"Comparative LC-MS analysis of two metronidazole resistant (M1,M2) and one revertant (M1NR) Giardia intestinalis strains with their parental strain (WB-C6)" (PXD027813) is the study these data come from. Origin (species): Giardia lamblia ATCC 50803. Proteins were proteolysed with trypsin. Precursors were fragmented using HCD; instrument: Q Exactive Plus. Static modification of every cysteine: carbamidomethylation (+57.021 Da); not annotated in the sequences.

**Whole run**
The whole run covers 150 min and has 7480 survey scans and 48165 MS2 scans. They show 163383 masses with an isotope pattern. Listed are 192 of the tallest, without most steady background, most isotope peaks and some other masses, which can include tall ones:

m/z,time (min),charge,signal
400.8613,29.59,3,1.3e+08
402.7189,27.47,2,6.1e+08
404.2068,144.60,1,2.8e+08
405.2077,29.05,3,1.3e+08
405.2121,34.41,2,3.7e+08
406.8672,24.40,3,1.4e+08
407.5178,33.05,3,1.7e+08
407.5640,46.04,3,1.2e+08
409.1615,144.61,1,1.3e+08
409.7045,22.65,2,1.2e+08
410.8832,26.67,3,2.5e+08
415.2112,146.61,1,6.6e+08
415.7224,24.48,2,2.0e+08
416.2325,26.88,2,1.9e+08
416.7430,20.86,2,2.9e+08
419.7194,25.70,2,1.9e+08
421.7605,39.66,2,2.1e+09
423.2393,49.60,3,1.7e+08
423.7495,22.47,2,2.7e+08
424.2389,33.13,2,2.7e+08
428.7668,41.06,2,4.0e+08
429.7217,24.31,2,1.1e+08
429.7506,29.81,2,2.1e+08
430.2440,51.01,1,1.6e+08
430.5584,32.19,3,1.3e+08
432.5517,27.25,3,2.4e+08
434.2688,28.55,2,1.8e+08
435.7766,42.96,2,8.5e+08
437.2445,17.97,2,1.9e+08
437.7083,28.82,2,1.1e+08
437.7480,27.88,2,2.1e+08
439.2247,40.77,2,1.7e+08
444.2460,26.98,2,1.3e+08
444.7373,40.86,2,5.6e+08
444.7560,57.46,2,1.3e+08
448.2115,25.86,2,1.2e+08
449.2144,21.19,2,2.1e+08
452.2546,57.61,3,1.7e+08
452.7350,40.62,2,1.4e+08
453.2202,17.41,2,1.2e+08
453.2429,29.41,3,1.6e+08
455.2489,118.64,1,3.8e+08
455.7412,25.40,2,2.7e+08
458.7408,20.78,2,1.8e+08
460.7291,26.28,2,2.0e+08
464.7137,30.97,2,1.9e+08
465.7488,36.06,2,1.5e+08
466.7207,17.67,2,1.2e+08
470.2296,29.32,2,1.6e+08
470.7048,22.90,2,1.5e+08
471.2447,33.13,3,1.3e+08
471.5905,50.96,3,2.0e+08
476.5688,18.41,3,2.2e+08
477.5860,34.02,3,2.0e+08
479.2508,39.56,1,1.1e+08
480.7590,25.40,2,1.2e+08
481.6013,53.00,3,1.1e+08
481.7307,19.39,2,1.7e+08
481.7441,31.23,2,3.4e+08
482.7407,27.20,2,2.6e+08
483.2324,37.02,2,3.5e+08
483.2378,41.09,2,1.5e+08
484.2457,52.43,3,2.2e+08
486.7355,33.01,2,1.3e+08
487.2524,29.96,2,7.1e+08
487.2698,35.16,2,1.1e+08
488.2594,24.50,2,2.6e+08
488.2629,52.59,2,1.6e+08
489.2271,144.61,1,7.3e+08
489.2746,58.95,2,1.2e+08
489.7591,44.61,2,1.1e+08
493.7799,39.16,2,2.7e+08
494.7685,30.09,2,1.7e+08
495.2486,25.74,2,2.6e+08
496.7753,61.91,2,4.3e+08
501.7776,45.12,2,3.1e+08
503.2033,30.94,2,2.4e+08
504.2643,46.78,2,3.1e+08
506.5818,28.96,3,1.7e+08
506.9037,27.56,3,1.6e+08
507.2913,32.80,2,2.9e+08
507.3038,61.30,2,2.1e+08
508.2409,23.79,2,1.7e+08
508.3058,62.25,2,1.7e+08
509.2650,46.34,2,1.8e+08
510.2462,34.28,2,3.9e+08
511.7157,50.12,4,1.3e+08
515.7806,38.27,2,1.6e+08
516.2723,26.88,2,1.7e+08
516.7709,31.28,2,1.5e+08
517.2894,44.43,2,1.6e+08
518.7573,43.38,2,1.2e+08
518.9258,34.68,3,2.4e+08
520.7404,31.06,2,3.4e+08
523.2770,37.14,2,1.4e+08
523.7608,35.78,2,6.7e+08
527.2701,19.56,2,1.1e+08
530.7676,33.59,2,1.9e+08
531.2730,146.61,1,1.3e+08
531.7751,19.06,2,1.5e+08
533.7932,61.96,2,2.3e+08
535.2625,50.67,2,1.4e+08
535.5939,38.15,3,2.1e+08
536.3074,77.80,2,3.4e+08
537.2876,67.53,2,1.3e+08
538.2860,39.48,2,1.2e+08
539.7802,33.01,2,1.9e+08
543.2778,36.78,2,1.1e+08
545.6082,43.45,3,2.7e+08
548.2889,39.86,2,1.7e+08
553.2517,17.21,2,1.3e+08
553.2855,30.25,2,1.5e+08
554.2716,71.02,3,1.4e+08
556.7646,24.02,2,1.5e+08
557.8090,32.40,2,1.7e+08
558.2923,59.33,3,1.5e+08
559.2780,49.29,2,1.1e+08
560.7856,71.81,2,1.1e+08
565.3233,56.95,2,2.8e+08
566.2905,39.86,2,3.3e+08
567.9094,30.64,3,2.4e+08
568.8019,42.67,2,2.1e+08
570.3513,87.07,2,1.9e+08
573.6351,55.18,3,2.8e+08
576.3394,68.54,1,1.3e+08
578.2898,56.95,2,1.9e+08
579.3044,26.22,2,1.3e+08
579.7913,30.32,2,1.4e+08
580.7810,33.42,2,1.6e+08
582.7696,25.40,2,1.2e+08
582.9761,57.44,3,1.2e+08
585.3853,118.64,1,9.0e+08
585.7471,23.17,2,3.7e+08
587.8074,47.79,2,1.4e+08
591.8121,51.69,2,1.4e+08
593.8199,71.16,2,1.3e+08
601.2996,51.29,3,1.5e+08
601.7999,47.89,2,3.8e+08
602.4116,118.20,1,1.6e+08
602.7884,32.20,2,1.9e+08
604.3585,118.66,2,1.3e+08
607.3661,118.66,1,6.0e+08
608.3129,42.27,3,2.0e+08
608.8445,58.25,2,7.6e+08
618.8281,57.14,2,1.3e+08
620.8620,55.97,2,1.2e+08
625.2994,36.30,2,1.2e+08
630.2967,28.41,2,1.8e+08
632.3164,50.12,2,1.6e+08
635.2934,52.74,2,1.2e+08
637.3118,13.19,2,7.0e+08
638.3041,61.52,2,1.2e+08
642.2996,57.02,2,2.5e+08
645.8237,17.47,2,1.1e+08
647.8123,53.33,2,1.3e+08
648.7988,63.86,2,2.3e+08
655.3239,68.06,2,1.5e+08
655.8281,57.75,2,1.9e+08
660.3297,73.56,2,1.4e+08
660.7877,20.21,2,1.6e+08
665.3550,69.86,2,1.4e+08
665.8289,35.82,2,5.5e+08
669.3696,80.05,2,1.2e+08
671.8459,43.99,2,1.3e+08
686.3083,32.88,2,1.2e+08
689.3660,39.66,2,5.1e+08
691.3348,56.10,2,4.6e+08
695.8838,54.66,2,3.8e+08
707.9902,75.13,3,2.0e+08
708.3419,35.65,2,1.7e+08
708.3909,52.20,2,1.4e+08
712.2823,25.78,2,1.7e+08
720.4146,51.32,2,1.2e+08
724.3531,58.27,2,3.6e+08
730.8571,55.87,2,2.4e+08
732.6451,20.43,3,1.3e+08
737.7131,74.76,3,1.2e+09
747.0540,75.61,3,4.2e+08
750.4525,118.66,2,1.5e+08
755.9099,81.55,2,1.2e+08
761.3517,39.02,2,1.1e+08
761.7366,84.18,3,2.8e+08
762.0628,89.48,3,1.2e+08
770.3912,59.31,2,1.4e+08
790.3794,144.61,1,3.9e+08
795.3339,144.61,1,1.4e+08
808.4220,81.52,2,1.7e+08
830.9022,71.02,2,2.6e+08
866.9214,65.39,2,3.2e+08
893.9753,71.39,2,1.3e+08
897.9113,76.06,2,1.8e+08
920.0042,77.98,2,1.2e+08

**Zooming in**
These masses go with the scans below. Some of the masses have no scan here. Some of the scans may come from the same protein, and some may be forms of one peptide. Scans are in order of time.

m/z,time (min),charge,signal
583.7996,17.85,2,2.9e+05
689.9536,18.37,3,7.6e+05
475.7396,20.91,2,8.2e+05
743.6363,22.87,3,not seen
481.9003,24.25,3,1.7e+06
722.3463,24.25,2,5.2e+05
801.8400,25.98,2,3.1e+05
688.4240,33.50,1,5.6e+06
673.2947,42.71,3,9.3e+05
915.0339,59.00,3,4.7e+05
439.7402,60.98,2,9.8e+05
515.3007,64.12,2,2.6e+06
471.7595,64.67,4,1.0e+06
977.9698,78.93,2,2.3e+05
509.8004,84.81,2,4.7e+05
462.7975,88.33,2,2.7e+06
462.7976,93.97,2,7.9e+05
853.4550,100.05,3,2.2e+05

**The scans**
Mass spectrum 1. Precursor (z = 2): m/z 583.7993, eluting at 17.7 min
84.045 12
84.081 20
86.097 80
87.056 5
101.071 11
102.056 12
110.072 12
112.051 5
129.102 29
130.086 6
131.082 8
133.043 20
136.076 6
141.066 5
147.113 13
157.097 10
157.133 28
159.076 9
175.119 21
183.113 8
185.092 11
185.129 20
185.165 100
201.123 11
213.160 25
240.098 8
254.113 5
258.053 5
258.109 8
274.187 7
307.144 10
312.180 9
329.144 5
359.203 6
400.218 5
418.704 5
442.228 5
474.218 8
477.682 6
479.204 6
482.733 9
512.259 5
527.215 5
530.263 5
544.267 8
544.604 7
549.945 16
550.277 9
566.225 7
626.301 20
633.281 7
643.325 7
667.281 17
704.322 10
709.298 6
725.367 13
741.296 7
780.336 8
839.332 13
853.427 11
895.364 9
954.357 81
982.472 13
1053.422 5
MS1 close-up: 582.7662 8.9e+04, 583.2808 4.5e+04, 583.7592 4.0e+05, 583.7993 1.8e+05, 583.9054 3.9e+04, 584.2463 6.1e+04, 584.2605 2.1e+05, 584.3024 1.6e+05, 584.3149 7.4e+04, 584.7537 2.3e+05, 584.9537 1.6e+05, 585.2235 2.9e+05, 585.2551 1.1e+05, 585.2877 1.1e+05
Interpreted peaks: {"y1": 175.119, "y2": 312.180, "y4": 512.259, "y5": 626.301, "y6": 725.367, "y7": 853.427, "y8": 982.472, "b2": 185.129, "b4": 442.228, "y7-NH3++": 418.704, "y8-H2O++": 482.733, "a2": 157.133, "imm(E-H2O)": 84.045, "imm(L/I)": 86.097, "imm(N)": 87.056, "imm(Q)": 101.071, "imm(E)": 102.056, "imm(H)": 110.072}
Assignment: ALEQVNAEHR [secure]

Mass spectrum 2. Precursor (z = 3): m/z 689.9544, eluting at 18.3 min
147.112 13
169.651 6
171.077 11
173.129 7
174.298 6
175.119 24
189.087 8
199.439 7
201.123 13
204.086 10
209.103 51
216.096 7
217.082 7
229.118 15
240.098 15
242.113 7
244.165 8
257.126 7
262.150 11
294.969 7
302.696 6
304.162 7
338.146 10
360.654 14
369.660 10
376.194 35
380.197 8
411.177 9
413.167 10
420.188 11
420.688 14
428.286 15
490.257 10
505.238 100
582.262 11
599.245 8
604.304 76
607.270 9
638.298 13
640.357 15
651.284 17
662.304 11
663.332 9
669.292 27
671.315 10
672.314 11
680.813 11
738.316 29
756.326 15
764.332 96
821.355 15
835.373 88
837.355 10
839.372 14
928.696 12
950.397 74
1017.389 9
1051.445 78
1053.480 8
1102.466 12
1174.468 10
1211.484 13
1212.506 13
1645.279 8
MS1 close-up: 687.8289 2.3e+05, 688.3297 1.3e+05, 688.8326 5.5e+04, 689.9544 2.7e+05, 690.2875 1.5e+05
Interpreted peaks: {"y1": 175.119, "y2": 262.150, "y3": 376.194, "y4": 505.238, "y5": 604.304, "y6": 764.332, "y7": 835.373, "y8": 950.397, "y9": 1051.445, "y10": 1211.484, "b2": 209.103, "b7": 582.262, "b8": 669.292, "b9": 756.326, "b8-H2O": 651.284, "b9-H2O": 738.316, "b9-H2O++": 369.660, "b10-H2O++": 420.188, "int(ST-H2O)": 171.077, "int(ST)": 189.087, "int(VE-CO)": 201.123, "int(SAG)": 216.096, "int(TD)": 217.082, "int(VE)": 229.118}
Assignment: AHSAGTGSSTCTDACVENSR [secure]

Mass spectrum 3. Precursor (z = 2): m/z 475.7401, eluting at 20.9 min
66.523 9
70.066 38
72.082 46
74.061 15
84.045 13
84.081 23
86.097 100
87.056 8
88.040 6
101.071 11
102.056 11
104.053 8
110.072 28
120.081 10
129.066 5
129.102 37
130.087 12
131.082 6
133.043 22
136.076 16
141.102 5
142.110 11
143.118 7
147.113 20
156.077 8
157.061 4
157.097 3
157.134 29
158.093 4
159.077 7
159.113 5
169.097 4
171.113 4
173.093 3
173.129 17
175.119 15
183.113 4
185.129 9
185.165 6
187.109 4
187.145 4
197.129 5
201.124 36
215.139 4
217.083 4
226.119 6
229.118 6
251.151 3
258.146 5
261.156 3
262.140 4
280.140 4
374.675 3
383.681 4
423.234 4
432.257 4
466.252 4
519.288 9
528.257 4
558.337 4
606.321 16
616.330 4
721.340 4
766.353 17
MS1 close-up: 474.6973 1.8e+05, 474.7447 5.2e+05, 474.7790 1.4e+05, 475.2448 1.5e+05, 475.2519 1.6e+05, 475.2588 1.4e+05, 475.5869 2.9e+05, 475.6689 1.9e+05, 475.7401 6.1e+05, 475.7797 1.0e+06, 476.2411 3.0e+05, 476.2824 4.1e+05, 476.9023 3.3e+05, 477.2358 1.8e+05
Interpreted peaks: {"y1": 175.119, "y4": 432.257, "y5": 519.288, "y6": 606.321, "y7": 766.353, "y7++": 383.681, "b2": 185.129, "y1-NH3": 158.093, "y7-H2O++": 374.675, "a2": 157.134, "int(GSI)": 258.146, "imm(L/I)": 86.097, "imm(C(cam))": 133.043}
Assignment: ALCSSGSIR [secure]

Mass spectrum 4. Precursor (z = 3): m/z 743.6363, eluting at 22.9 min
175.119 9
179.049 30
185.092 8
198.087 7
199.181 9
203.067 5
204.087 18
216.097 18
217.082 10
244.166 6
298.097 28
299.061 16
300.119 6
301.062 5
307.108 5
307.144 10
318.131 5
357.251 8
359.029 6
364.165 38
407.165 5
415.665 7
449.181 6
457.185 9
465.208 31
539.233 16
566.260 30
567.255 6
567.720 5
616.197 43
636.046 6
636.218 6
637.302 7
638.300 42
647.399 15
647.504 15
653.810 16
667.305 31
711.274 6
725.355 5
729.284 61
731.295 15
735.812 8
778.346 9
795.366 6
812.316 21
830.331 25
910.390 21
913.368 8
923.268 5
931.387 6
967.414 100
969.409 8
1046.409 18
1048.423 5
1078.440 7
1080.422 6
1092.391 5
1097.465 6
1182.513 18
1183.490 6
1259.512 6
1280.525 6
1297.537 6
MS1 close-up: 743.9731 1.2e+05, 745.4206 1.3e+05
Interpreted peaks: {"y2": 307.144, "y3": 364.165, "y4": 465.208, "y5": 566.260, "y6": 667.305, "y7": 795.366, "y8": 910.390, "y9": 967.414, "y11": 1182.513, "y12": 1297.537, "b2": 298.097, "b5": 616.197, "b6": 729.284, "b7": 830.331, "b7++": 415.665, "b8": 931.387, "b9": 1046.409, "y7-NH3": 778.346, "y10-NH3": 1078.440, "y10-H2O++": 539.233, "y12-NH3": 1280.525, "b6-H2O": 711.274, "b7-H2O": 812.316, "b8-H2O": 913.368, "b8-H2O++": 457.185, "int(SQ-H2O)": 198.087, "int(DS)": 203.067, "int(SQ)": 216.097, "int(TD)": 217.082, "int(TTD-H2O)": 300.119, "int(TTD)": 318.131}
Assignment: CHSCALTTDSQGDQTTTGCK selected as M+1 [probable]

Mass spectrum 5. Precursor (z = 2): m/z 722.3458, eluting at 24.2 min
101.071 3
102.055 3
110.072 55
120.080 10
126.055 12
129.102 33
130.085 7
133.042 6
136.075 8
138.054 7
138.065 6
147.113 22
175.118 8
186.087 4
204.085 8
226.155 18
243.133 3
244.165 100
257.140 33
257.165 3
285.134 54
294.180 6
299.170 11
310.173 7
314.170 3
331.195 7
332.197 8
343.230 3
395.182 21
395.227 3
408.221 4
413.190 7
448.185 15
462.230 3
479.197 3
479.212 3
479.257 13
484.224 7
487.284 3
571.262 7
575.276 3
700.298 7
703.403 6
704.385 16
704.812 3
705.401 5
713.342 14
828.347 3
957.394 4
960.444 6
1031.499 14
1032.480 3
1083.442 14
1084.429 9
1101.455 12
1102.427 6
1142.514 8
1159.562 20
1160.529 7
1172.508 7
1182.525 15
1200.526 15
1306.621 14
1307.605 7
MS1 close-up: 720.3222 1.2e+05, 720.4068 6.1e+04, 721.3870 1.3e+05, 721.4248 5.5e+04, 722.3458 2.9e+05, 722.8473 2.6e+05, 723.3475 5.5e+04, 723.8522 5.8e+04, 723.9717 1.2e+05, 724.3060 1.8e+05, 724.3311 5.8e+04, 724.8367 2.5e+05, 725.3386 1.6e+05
Interpreted peaks: {"y1": 147.113, "y2": 244.165, "y3": 343.230, "y5": 487.284, "y9": 960.444, "y10": 1031.499, "y11": 1159.562, "y12": 1306.621, "b2": 285.134, "b3": 413.190, "b4": 484.224, "b5": 571.262, "b6": 700.298, "b8": 957.394, "b8++": 479.212, "b10": 1101.455, "b11": 1200.526, "y1-H2O": 129.102, "y1-NH3": 130.085, "y2-H2O": 226.155, "y11-NH3": 1142.514, "b3-H2O": 395.182, "b10-H2O": 1083.442, "b10-NH3": 1084.429, "b11-H2O": 1182.525, "a2": 257.140, "precursor-H2O++": 713.342, "imm(Q)": 101.071, "imm(E)": 102.055, "imm(H)": 110.072, "imm(F)": 120.080}
Assignment: HFQASEQEGSVPK [secure]

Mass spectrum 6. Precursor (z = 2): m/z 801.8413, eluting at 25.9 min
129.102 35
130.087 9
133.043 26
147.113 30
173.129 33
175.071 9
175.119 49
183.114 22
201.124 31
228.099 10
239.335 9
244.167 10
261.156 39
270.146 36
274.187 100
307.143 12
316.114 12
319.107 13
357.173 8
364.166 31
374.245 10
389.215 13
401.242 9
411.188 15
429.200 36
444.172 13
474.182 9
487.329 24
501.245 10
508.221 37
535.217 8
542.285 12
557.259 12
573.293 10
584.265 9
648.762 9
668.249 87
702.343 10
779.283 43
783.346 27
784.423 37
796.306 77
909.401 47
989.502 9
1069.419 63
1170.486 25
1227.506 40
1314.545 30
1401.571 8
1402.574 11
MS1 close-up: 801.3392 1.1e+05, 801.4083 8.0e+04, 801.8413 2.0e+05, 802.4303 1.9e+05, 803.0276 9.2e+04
Interpreted peaks: {"y1": 147.113, "y2": 307.143, "y3": 364.166, "y5": 508.221, "y6": 668.249, "y7": 796.306, "y8": 909.401, "y9": 1069.419, "y9++": 535.217, "y10": 1170.486, "y11": 1227.506, "y12": 1314.545, "y13": 1401.571, "b2": 201.124, "y1-H2O": 129.102, "y1-NH3": 130.087, "y7-NH3": 779.283, "y12-H2O++": 648.762, "b2-H2O": 183.114, "b3-H2O": 270.146, "b4-H2O": 357.173, "a2": 173.129, "int(SS)": 175.071, "int(GTC)": 319.107, "imm(C(cam))": 133.043, "y13 iso1": 1402.574}
Assignment: LSSSGTCIQCGSGCK selected as M+1 [secure]

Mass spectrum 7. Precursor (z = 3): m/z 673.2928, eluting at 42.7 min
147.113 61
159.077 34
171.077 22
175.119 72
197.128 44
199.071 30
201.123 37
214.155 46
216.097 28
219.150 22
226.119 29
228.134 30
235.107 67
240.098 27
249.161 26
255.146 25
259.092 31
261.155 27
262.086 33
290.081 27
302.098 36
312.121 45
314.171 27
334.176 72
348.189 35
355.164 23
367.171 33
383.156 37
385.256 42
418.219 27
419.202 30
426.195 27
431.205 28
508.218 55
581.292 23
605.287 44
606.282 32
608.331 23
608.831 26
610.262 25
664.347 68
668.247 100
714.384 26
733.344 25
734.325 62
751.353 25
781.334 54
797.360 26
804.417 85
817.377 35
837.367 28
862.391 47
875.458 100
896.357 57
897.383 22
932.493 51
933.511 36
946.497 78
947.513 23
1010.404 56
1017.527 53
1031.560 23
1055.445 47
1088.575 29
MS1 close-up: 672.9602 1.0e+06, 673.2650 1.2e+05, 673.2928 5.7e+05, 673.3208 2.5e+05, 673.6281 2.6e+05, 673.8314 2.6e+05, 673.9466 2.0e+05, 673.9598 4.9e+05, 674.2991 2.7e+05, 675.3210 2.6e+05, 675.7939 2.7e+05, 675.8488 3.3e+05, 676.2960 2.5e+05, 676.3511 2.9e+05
Interpreted peaks: {"y1": 147.113, "y2": 261.155, "y3": 348.189, "y4": 508.218, "y5": 668.247, "y6": 781.334, "y7": 896.357, "y8": 1010.404, "b6": 751.353, "b4-H2O": 418.219, "b4-NH3": 419.202, "b5-NH3": 605.287, "b6-H2O": 733.344, "b6-NH3": 734.325, "b6-H2O++": 367.171, "b7-NH3": 862.391, "b7-H2O++": 431.205, "b10-NH3++": 610.262, "a2": 214.155}
Assignment: QIGHWEQQNDLCCSNK selected as M+1 [secure]

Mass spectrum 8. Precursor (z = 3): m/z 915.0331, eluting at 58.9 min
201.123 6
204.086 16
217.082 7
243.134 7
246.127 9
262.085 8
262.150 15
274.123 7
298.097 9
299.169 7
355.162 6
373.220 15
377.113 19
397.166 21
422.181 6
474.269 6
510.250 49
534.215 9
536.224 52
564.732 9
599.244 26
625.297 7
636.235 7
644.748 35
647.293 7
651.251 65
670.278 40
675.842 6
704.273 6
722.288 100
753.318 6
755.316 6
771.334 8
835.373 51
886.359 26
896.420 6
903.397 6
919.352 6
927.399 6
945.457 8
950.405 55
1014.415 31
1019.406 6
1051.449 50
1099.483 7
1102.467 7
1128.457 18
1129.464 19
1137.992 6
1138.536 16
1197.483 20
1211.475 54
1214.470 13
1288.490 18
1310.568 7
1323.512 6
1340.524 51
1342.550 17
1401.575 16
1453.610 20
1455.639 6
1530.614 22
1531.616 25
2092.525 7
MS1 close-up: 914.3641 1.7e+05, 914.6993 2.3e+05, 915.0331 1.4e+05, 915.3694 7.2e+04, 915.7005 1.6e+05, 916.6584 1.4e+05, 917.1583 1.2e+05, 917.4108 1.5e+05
Interpreted peaks: {"y2": 262.150, "y3": 422.181, "y4": 536.224, "y5": 651.251, "y6": 722.288, "y7": 835.373, "y8": 950.405, "y9": 1051.449, "y10": 1211.475, "y11": 1340.524, "y12": 1453.610, "b2": 298.097, "b3": 397.166, "b4": 510.250, "b5": 670.278, "b6": 771.334, "b7": 886.359, "b8": 1014.415, "b9": 1128.457, "b9++": 564.732, "b10": 1288.490, "b10++": 644.748, "b11": 1401.575, "b12": 1530.614, "y6-H2O": 704.273, "b6-H2O": 753.318, "b10-NH3++": 636.235, "int(TD)": 217.082, "int(LE)": 243.134, "int(LC-CO)": 246.127, "int(CT)": 262.085, "int(LC)": 274.123, "int(CTD)": 377.113, "b9 iso1": 1129.464, "b12 iso1": 1531.616}
Assignment: HCVLCTDQNCLECTDLADNCSR selected as M+2 [secure]

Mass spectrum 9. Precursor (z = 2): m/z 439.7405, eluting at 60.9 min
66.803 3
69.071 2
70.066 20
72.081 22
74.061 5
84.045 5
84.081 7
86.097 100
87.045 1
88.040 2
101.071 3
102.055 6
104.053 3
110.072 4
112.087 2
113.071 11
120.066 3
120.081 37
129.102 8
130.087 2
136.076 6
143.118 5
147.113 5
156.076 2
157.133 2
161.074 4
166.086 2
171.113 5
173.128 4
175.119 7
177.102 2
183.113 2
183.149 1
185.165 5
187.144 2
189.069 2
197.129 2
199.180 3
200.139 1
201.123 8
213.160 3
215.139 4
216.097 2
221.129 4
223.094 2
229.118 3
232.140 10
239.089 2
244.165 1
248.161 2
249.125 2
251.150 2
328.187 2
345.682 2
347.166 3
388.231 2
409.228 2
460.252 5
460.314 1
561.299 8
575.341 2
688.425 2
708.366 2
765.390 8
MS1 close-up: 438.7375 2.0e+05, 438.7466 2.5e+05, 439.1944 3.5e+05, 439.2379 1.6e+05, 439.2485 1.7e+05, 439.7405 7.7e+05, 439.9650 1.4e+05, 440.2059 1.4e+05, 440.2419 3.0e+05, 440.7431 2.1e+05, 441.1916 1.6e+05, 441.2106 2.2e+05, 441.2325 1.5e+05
Interpreted peaks: {"y1": 175.119, "y2": 232.140, "y3": 347.166, "y4": 460.252, "y5": 561.299, "y6": 708.366, "y7": 765.390, "b2": 171.113, "y6-H2O++": 345.682, "a2": 143.118, "int(TL-CO)": 187.144, "int(TL-H2O)": 197.129, "int(LD-CO)": 201.123, "int(TL)": 215.139, "int(FT-CO)": 221.129, "int(LD)": 229.118, "int(FT)": 249.125, "imm(T)": 74.061, "imm(L/I)": 86.097, "imm(D)": 88.040, "imm(R-NH3)": 112.087, "imm(F)": 120.081}
Assignment: LGFTLDGR [secure]

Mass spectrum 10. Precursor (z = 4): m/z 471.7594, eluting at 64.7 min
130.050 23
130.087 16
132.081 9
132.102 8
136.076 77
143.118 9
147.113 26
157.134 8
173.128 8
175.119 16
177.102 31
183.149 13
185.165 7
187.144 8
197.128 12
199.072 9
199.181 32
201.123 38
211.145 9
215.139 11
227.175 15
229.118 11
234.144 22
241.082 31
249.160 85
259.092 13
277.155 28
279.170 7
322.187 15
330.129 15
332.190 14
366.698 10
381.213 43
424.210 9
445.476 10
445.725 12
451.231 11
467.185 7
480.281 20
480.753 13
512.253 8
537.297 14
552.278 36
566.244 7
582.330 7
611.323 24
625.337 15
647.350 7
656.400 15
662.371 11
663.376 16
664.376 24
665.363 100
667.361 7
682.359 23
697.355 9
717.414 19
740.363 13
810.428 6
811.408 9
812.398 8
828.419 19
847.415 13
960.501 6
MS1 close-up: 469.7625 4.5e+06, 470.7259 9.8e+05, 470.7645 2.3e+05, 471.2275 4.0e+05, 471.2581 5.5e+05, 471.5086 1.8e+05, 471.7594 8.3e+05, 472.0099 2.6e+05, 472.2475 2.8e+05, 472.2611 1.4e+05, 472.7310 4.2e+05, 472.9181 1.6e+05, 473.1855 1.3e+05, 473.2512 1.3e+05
Interpreted peaks: {"y1": 147.113, "y6++": 366.698, "y7": 847.415, "y7++": 424.210, "y8": 960.501, "y8++": 480.753, "y9++": 537.297, "b2": 229.118, "b6": 697.355, "b7": 810.428, "y1-NH3": 130.087, "a2": 201.123}
Assignment: DIKPENILLDDKDNLK selected as M+1 [probable]

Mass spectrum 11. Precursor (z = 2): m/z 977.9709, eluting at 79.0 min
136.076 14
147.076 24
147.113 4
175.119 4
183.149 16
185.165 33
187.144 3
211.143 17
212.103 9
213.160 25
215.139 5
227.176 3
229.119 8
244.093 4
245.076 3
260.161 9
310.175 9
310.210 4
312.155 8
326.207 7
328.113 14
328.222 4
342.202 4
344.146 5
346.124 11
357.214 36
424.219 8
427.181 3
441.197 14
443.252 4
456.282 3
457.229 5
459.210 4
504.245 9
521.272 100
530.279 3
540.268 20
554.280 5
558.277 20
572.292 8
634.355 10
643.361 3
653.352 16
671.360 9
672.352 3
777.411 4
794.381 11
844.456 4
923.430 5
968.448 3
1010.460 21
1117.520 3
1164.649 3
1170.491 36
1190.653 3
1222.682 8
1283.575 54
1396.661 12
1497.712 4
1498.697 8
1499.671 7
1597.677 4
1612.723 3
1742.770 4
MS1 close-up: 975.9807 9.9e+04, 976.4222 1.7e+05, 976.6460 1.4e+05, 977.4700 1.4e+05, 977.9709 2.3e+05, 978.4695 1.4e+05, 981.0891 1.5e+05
Interpreted peaks: {"y1": 147.113, "y2": 310.175, "y3": 424.219, "y4": 521.272, "y5": 634.355, "y6": 794.381, "y7": 923.430, "y8": 1010.460, "y9": 1170.491, "y10": 1283.575, "y11": 1396.661, "y12": 1497.712, "y13": 1612.723, "b2": 213.160, "b3": 342.202, "b4": 457.229, "b5": 558.277, "b6": 671.360, "y4-NH3": 504.245, "b5-H2O": 540.268, "b6-H2O": 653.352, "a2": 185.165, "a5": 530.279, "int(LP-CO)": 183.149, "int(TI-CO)": 187.144, "int(LP)": 211.143, "int(PN)": 212.103, "int(TI)": 215.139, "int(IL)": 227.176, "int(VE)": 229.119, "int(ED)": 245.076, "int(TIL-H2O)": 310.210, "int(EDT-H2O)": 328.113, "int(TIL)": 328.222, "int(VED)": 344.146, "int(EDT)": 346.124, "int(DTIL)": 443.252, "int(EDTI)": 459.210, "imm(Y)": 136.076}
Assignment: LVEDTILCSECLPNYK selected as M+1 [secure]

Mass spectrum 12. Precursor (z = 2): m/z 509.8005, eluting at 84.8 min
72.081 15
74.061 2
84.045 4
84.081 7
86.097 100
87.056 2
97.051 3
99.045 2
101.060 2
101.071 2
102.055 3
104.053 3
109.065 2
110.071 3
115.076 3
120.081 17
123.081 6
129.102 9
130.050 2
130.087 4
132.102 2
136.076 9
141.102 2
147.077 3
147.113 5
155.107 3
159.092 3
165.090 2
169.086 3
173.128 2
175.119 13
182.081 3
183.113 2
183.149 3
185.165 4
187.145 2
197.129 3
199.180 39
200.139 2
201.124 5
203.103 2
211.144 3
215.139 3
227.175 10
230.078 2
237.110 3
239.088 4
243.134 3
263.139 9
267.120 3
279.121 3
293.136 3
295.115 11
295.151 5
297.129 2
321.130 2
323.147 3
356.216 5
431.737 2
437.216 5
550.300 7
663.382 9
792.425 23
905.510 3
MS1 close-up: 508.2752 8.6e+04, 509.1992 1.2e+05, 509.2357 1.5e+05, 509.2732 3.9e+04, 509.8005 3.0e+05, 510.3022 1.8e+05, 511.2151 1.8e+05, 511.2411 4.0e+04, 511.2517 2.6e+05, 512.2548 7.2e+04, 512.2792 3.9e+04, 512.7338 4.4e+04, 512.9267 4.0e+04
Interpreted peaks: {"y1": 175.119, "y3": 437.216, "y4": 550.300, "y5": 663.382, "y6": 792.425, "y7": 905.510, "b2": 227.175, "b3": 356.216, "a2": 199.180, "int(IE-CO)": 215.139, "int(IE)": 243.134, "imm(E-H2O)": 84.045, "imm(L/I)": 86.097, "imm(E)": 102.055, "imm(F)": 120.081}
Assignment: LIEILFDR [secure]

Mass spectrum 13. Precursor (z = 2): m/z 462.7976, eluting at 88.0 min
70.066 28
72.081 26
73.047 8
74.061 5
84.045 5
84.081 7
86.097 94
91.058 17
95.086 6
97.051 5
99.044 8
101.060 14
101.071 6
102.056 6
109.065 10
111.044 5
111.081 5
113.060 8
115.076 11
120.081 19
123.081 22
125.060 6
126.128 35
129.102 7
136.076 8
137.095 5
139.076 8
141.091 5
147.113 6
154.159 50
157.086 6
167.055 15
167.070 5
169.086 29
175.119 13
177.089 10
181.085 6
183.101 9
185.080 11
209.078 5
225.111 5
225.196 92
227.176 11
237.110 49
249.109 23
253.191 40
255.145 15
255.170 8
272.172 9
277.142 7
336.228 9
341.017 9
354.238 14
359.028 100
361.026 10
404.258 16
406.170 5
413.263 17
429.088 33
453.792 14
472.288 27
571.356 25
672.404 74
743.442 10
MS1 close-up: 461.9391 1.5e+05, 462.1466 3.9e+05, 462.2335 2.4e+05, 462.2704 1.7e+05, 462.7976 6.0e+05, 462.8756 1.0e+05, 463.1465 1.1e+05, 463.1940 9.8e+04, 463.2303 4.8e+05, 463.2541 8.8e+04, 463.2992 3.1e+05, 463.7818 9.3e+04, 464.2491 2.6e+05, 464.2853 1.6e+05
Interpreted peaks: none made
Assignment: none found

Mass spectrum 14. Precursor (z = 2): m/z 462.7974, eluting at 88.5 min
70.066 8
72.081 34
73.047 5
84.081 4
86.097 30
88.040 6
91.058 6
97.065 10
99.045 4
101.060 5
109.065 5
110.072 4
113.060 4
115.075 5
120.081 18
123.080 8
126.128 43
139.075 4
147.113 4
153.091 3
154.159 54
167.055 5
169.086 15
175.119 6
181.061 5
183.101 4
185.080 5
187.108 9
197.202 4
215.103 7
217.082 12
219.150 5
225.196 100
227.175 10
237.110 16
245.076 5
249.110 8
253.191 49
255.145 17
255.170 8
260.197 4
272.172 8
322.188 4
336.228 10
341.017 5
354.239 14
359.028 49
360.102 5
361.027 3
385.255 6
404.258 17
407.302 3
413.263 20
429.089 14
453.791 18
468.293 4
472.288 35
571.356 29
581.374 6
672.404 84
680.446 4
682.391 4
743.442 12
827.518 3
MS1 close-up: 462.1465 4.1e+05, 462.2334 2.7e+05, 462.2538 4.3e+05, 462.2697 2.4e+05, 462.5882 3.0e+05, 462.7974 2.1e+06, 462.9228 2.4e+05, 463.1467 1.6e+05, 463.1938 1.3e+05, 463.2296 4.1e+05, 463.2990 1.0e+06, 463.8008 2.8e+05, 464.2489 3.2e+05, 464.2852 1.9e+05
Interpreted peaks: none made
Assignment: no reliable match

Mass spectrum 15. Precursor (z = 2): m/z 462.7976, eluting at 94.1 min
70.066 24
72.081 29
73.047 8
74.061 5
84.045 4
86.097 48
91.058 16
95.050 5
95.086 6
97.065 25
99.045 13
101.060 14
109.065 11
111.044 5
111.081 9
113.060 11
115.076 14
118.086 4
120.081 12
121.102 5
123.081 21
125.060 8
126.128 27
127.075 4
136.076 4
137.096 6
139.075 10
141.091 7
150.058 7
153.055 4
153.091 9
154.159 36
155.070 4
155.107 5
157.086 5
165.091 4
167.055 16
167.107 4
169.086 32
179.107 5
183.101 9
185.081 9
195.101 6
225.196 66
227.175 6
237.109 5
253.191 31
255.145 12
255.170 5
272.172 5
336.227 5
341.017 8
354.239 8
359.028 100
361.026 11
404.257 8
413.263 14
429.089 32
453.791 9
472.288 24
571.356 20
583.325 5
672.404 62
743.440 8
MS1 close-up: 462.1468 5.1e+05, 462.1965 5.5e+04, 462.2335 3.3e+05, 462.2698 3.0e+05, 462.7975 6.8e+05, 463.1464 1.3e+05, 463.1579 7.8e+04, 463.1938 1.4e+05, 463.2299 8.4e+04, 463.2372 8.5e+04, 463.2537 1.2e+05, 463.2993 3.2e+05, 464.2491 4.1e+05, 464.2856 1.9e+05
Interpreted peaks: none made
Assignment: not identified

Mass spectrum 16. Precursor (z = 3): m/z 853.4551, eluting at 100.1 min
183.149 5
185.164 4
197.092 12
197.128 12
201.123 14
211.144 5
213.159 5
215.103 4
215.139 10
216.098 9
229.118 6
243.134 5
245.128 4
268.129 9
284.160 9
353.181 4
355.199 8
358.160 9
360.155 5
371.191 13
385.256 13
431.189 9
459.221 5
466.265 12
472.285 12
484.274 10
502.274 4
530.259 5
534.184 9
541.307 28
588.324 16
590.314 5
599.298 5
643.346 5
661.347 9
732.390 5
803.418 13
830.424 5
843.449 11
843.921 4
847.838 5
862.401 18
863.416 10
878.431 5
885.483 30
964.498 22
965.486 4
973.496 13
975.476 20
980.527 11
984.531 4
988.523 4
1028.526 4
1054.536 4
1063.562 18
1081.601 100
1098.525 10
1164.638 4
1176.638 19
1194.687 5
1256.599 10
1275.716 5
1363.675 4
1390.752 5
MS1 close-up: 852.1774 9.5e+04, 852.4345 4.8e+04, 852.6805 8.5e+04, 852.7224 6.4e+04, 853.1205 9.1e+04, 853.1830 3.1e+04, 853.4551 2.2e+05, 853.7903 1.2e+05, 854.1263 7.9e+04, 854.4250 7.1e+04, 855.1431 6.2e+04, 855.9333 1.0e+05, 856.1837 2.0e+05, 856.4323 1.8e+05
Interpreted peaks: {"y3": 385.256, "y4": 472.285, "y8": 885.483, "y9": 984.531, "y10": 1081.601, "y10++": 541.307, "y11": 1194.687, "y19++": 1028.526, "b13": 1363.675, "y22-NH3++": 1176.638, "b3-H2O": 284.160, "b4-H2O": 371.191, "b5-H2O": 484.274, "b11-NH3": 1054.536, "int(LPSG)": 355.199}
Assignment: STLSLPSGLSQYEIPVGEQVSPLR selected as M+1 [probable]

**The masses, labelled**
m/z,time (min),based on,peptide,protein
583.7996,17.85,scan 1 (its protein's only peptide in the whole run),ALEQVNAEHR,Uncharacterized protein (D3KHC7) (rests on one peptide)
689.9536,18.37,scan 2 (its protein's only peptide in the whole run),AHSAGTGSSTCTDACVENSR,High cysteine membrane protein Group 1 (A8BME9) (rests on one peptide)
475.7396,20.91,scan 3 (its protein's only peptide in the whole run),ALCSSGSIR,Uncharacterized protein (D3KHG2) (rests on one peptide)
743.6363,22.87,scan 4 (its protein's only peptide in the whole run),CHSCALTTDSQGDQTTTGCK selected as M+1,High cysteine membrane protein Group 1 (A8BME9) (rests on one peptide)
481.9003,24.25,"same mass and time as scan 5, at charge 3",HFQASEQEGSVPK,"Kinase, CMGC RCK/Long-flagella protein (A8BXD9)"
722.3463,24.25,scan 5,HFQASEQEGSVPK,"Kinase, CMGC RCK/Long-flagella protein (A8BXD9)"
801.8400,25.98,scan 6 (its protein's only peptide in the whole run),LSSSGTCIQCGSGCK selected as M+1,High cysteine membrane protein Group 1 (A8BME9) (rests on one peptide)
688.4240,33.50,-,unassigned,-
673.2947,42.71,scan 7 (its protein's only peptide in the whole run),QIGHWEQQNDLCCSNK selected as M+1,Uncharacterized protein (D3KHC7) (rests on one peptide)
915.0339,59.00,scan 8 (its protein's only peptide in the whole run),HCVLCTDQNCLECTDLADNCSR selected as M+2,High cysteine membrane protein Group 1 (A8BME9) (rests on one peptide)
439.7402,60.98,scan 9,LGFTLDGR,"Kinase, CMGC RCK/Long-flagella protein (A8BXD9)"
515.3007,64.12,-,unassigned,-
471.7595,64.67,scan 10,DIKPENILLDDKDNLK selected as M+1,"Kinase, CMGC RCK/Long-flagella protein (A8BXD9)"
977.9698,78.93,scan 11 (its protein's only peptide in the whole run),LVEDTILCSECLPNYK selected as M+1,High cysteine membrane protein Group 1 (A8BME9) (rests on one peptide)
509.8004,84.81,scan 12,LIEILFDR,"Kinase, CMGC RCK/Long-flagella protein (A8BXD9)"
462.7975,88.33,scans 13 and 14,unassigned,-
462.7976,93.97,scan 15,unassigned,-
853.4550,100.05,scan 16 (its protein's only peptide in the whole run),STLSLPSGLSQYEIPVGEQVSPLR selected as M+1,Uncharacterized protein (D3KHG2) (rests on one peptide)

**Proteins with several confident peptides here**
- Scans 1 and 7: 2 peptides of Uncharacterized protein (GL50803_006558, D3KHC7). These scans cover residues 170-185 and 220-229 of its 316 residues.
- Scans 2, 4, 6, 8 and 11: 5 peptides of High cysteine membrane protein Group 1 (GL50803_0011309, A8BME9). These scans cover residues 527-541, 638-657, 661-676, 974-995 and 1033-1052 of its 1335 residues.
- Scans 3 and 16: 2 peptides of Uncharacterized protein (GL50803_0014167, D3KHG2). These scans cover residues 334-357 and 515-523 of its 827 residues.
- Scans 5, 9, 10 and 12: 4 peptides of Kinase, CMGC RCK/Long-flagella protein (GL50803_0014004, A8BXD9). These scans cover residues 81-88, 143-158, 326-333 and 435-447 of its 545 residues.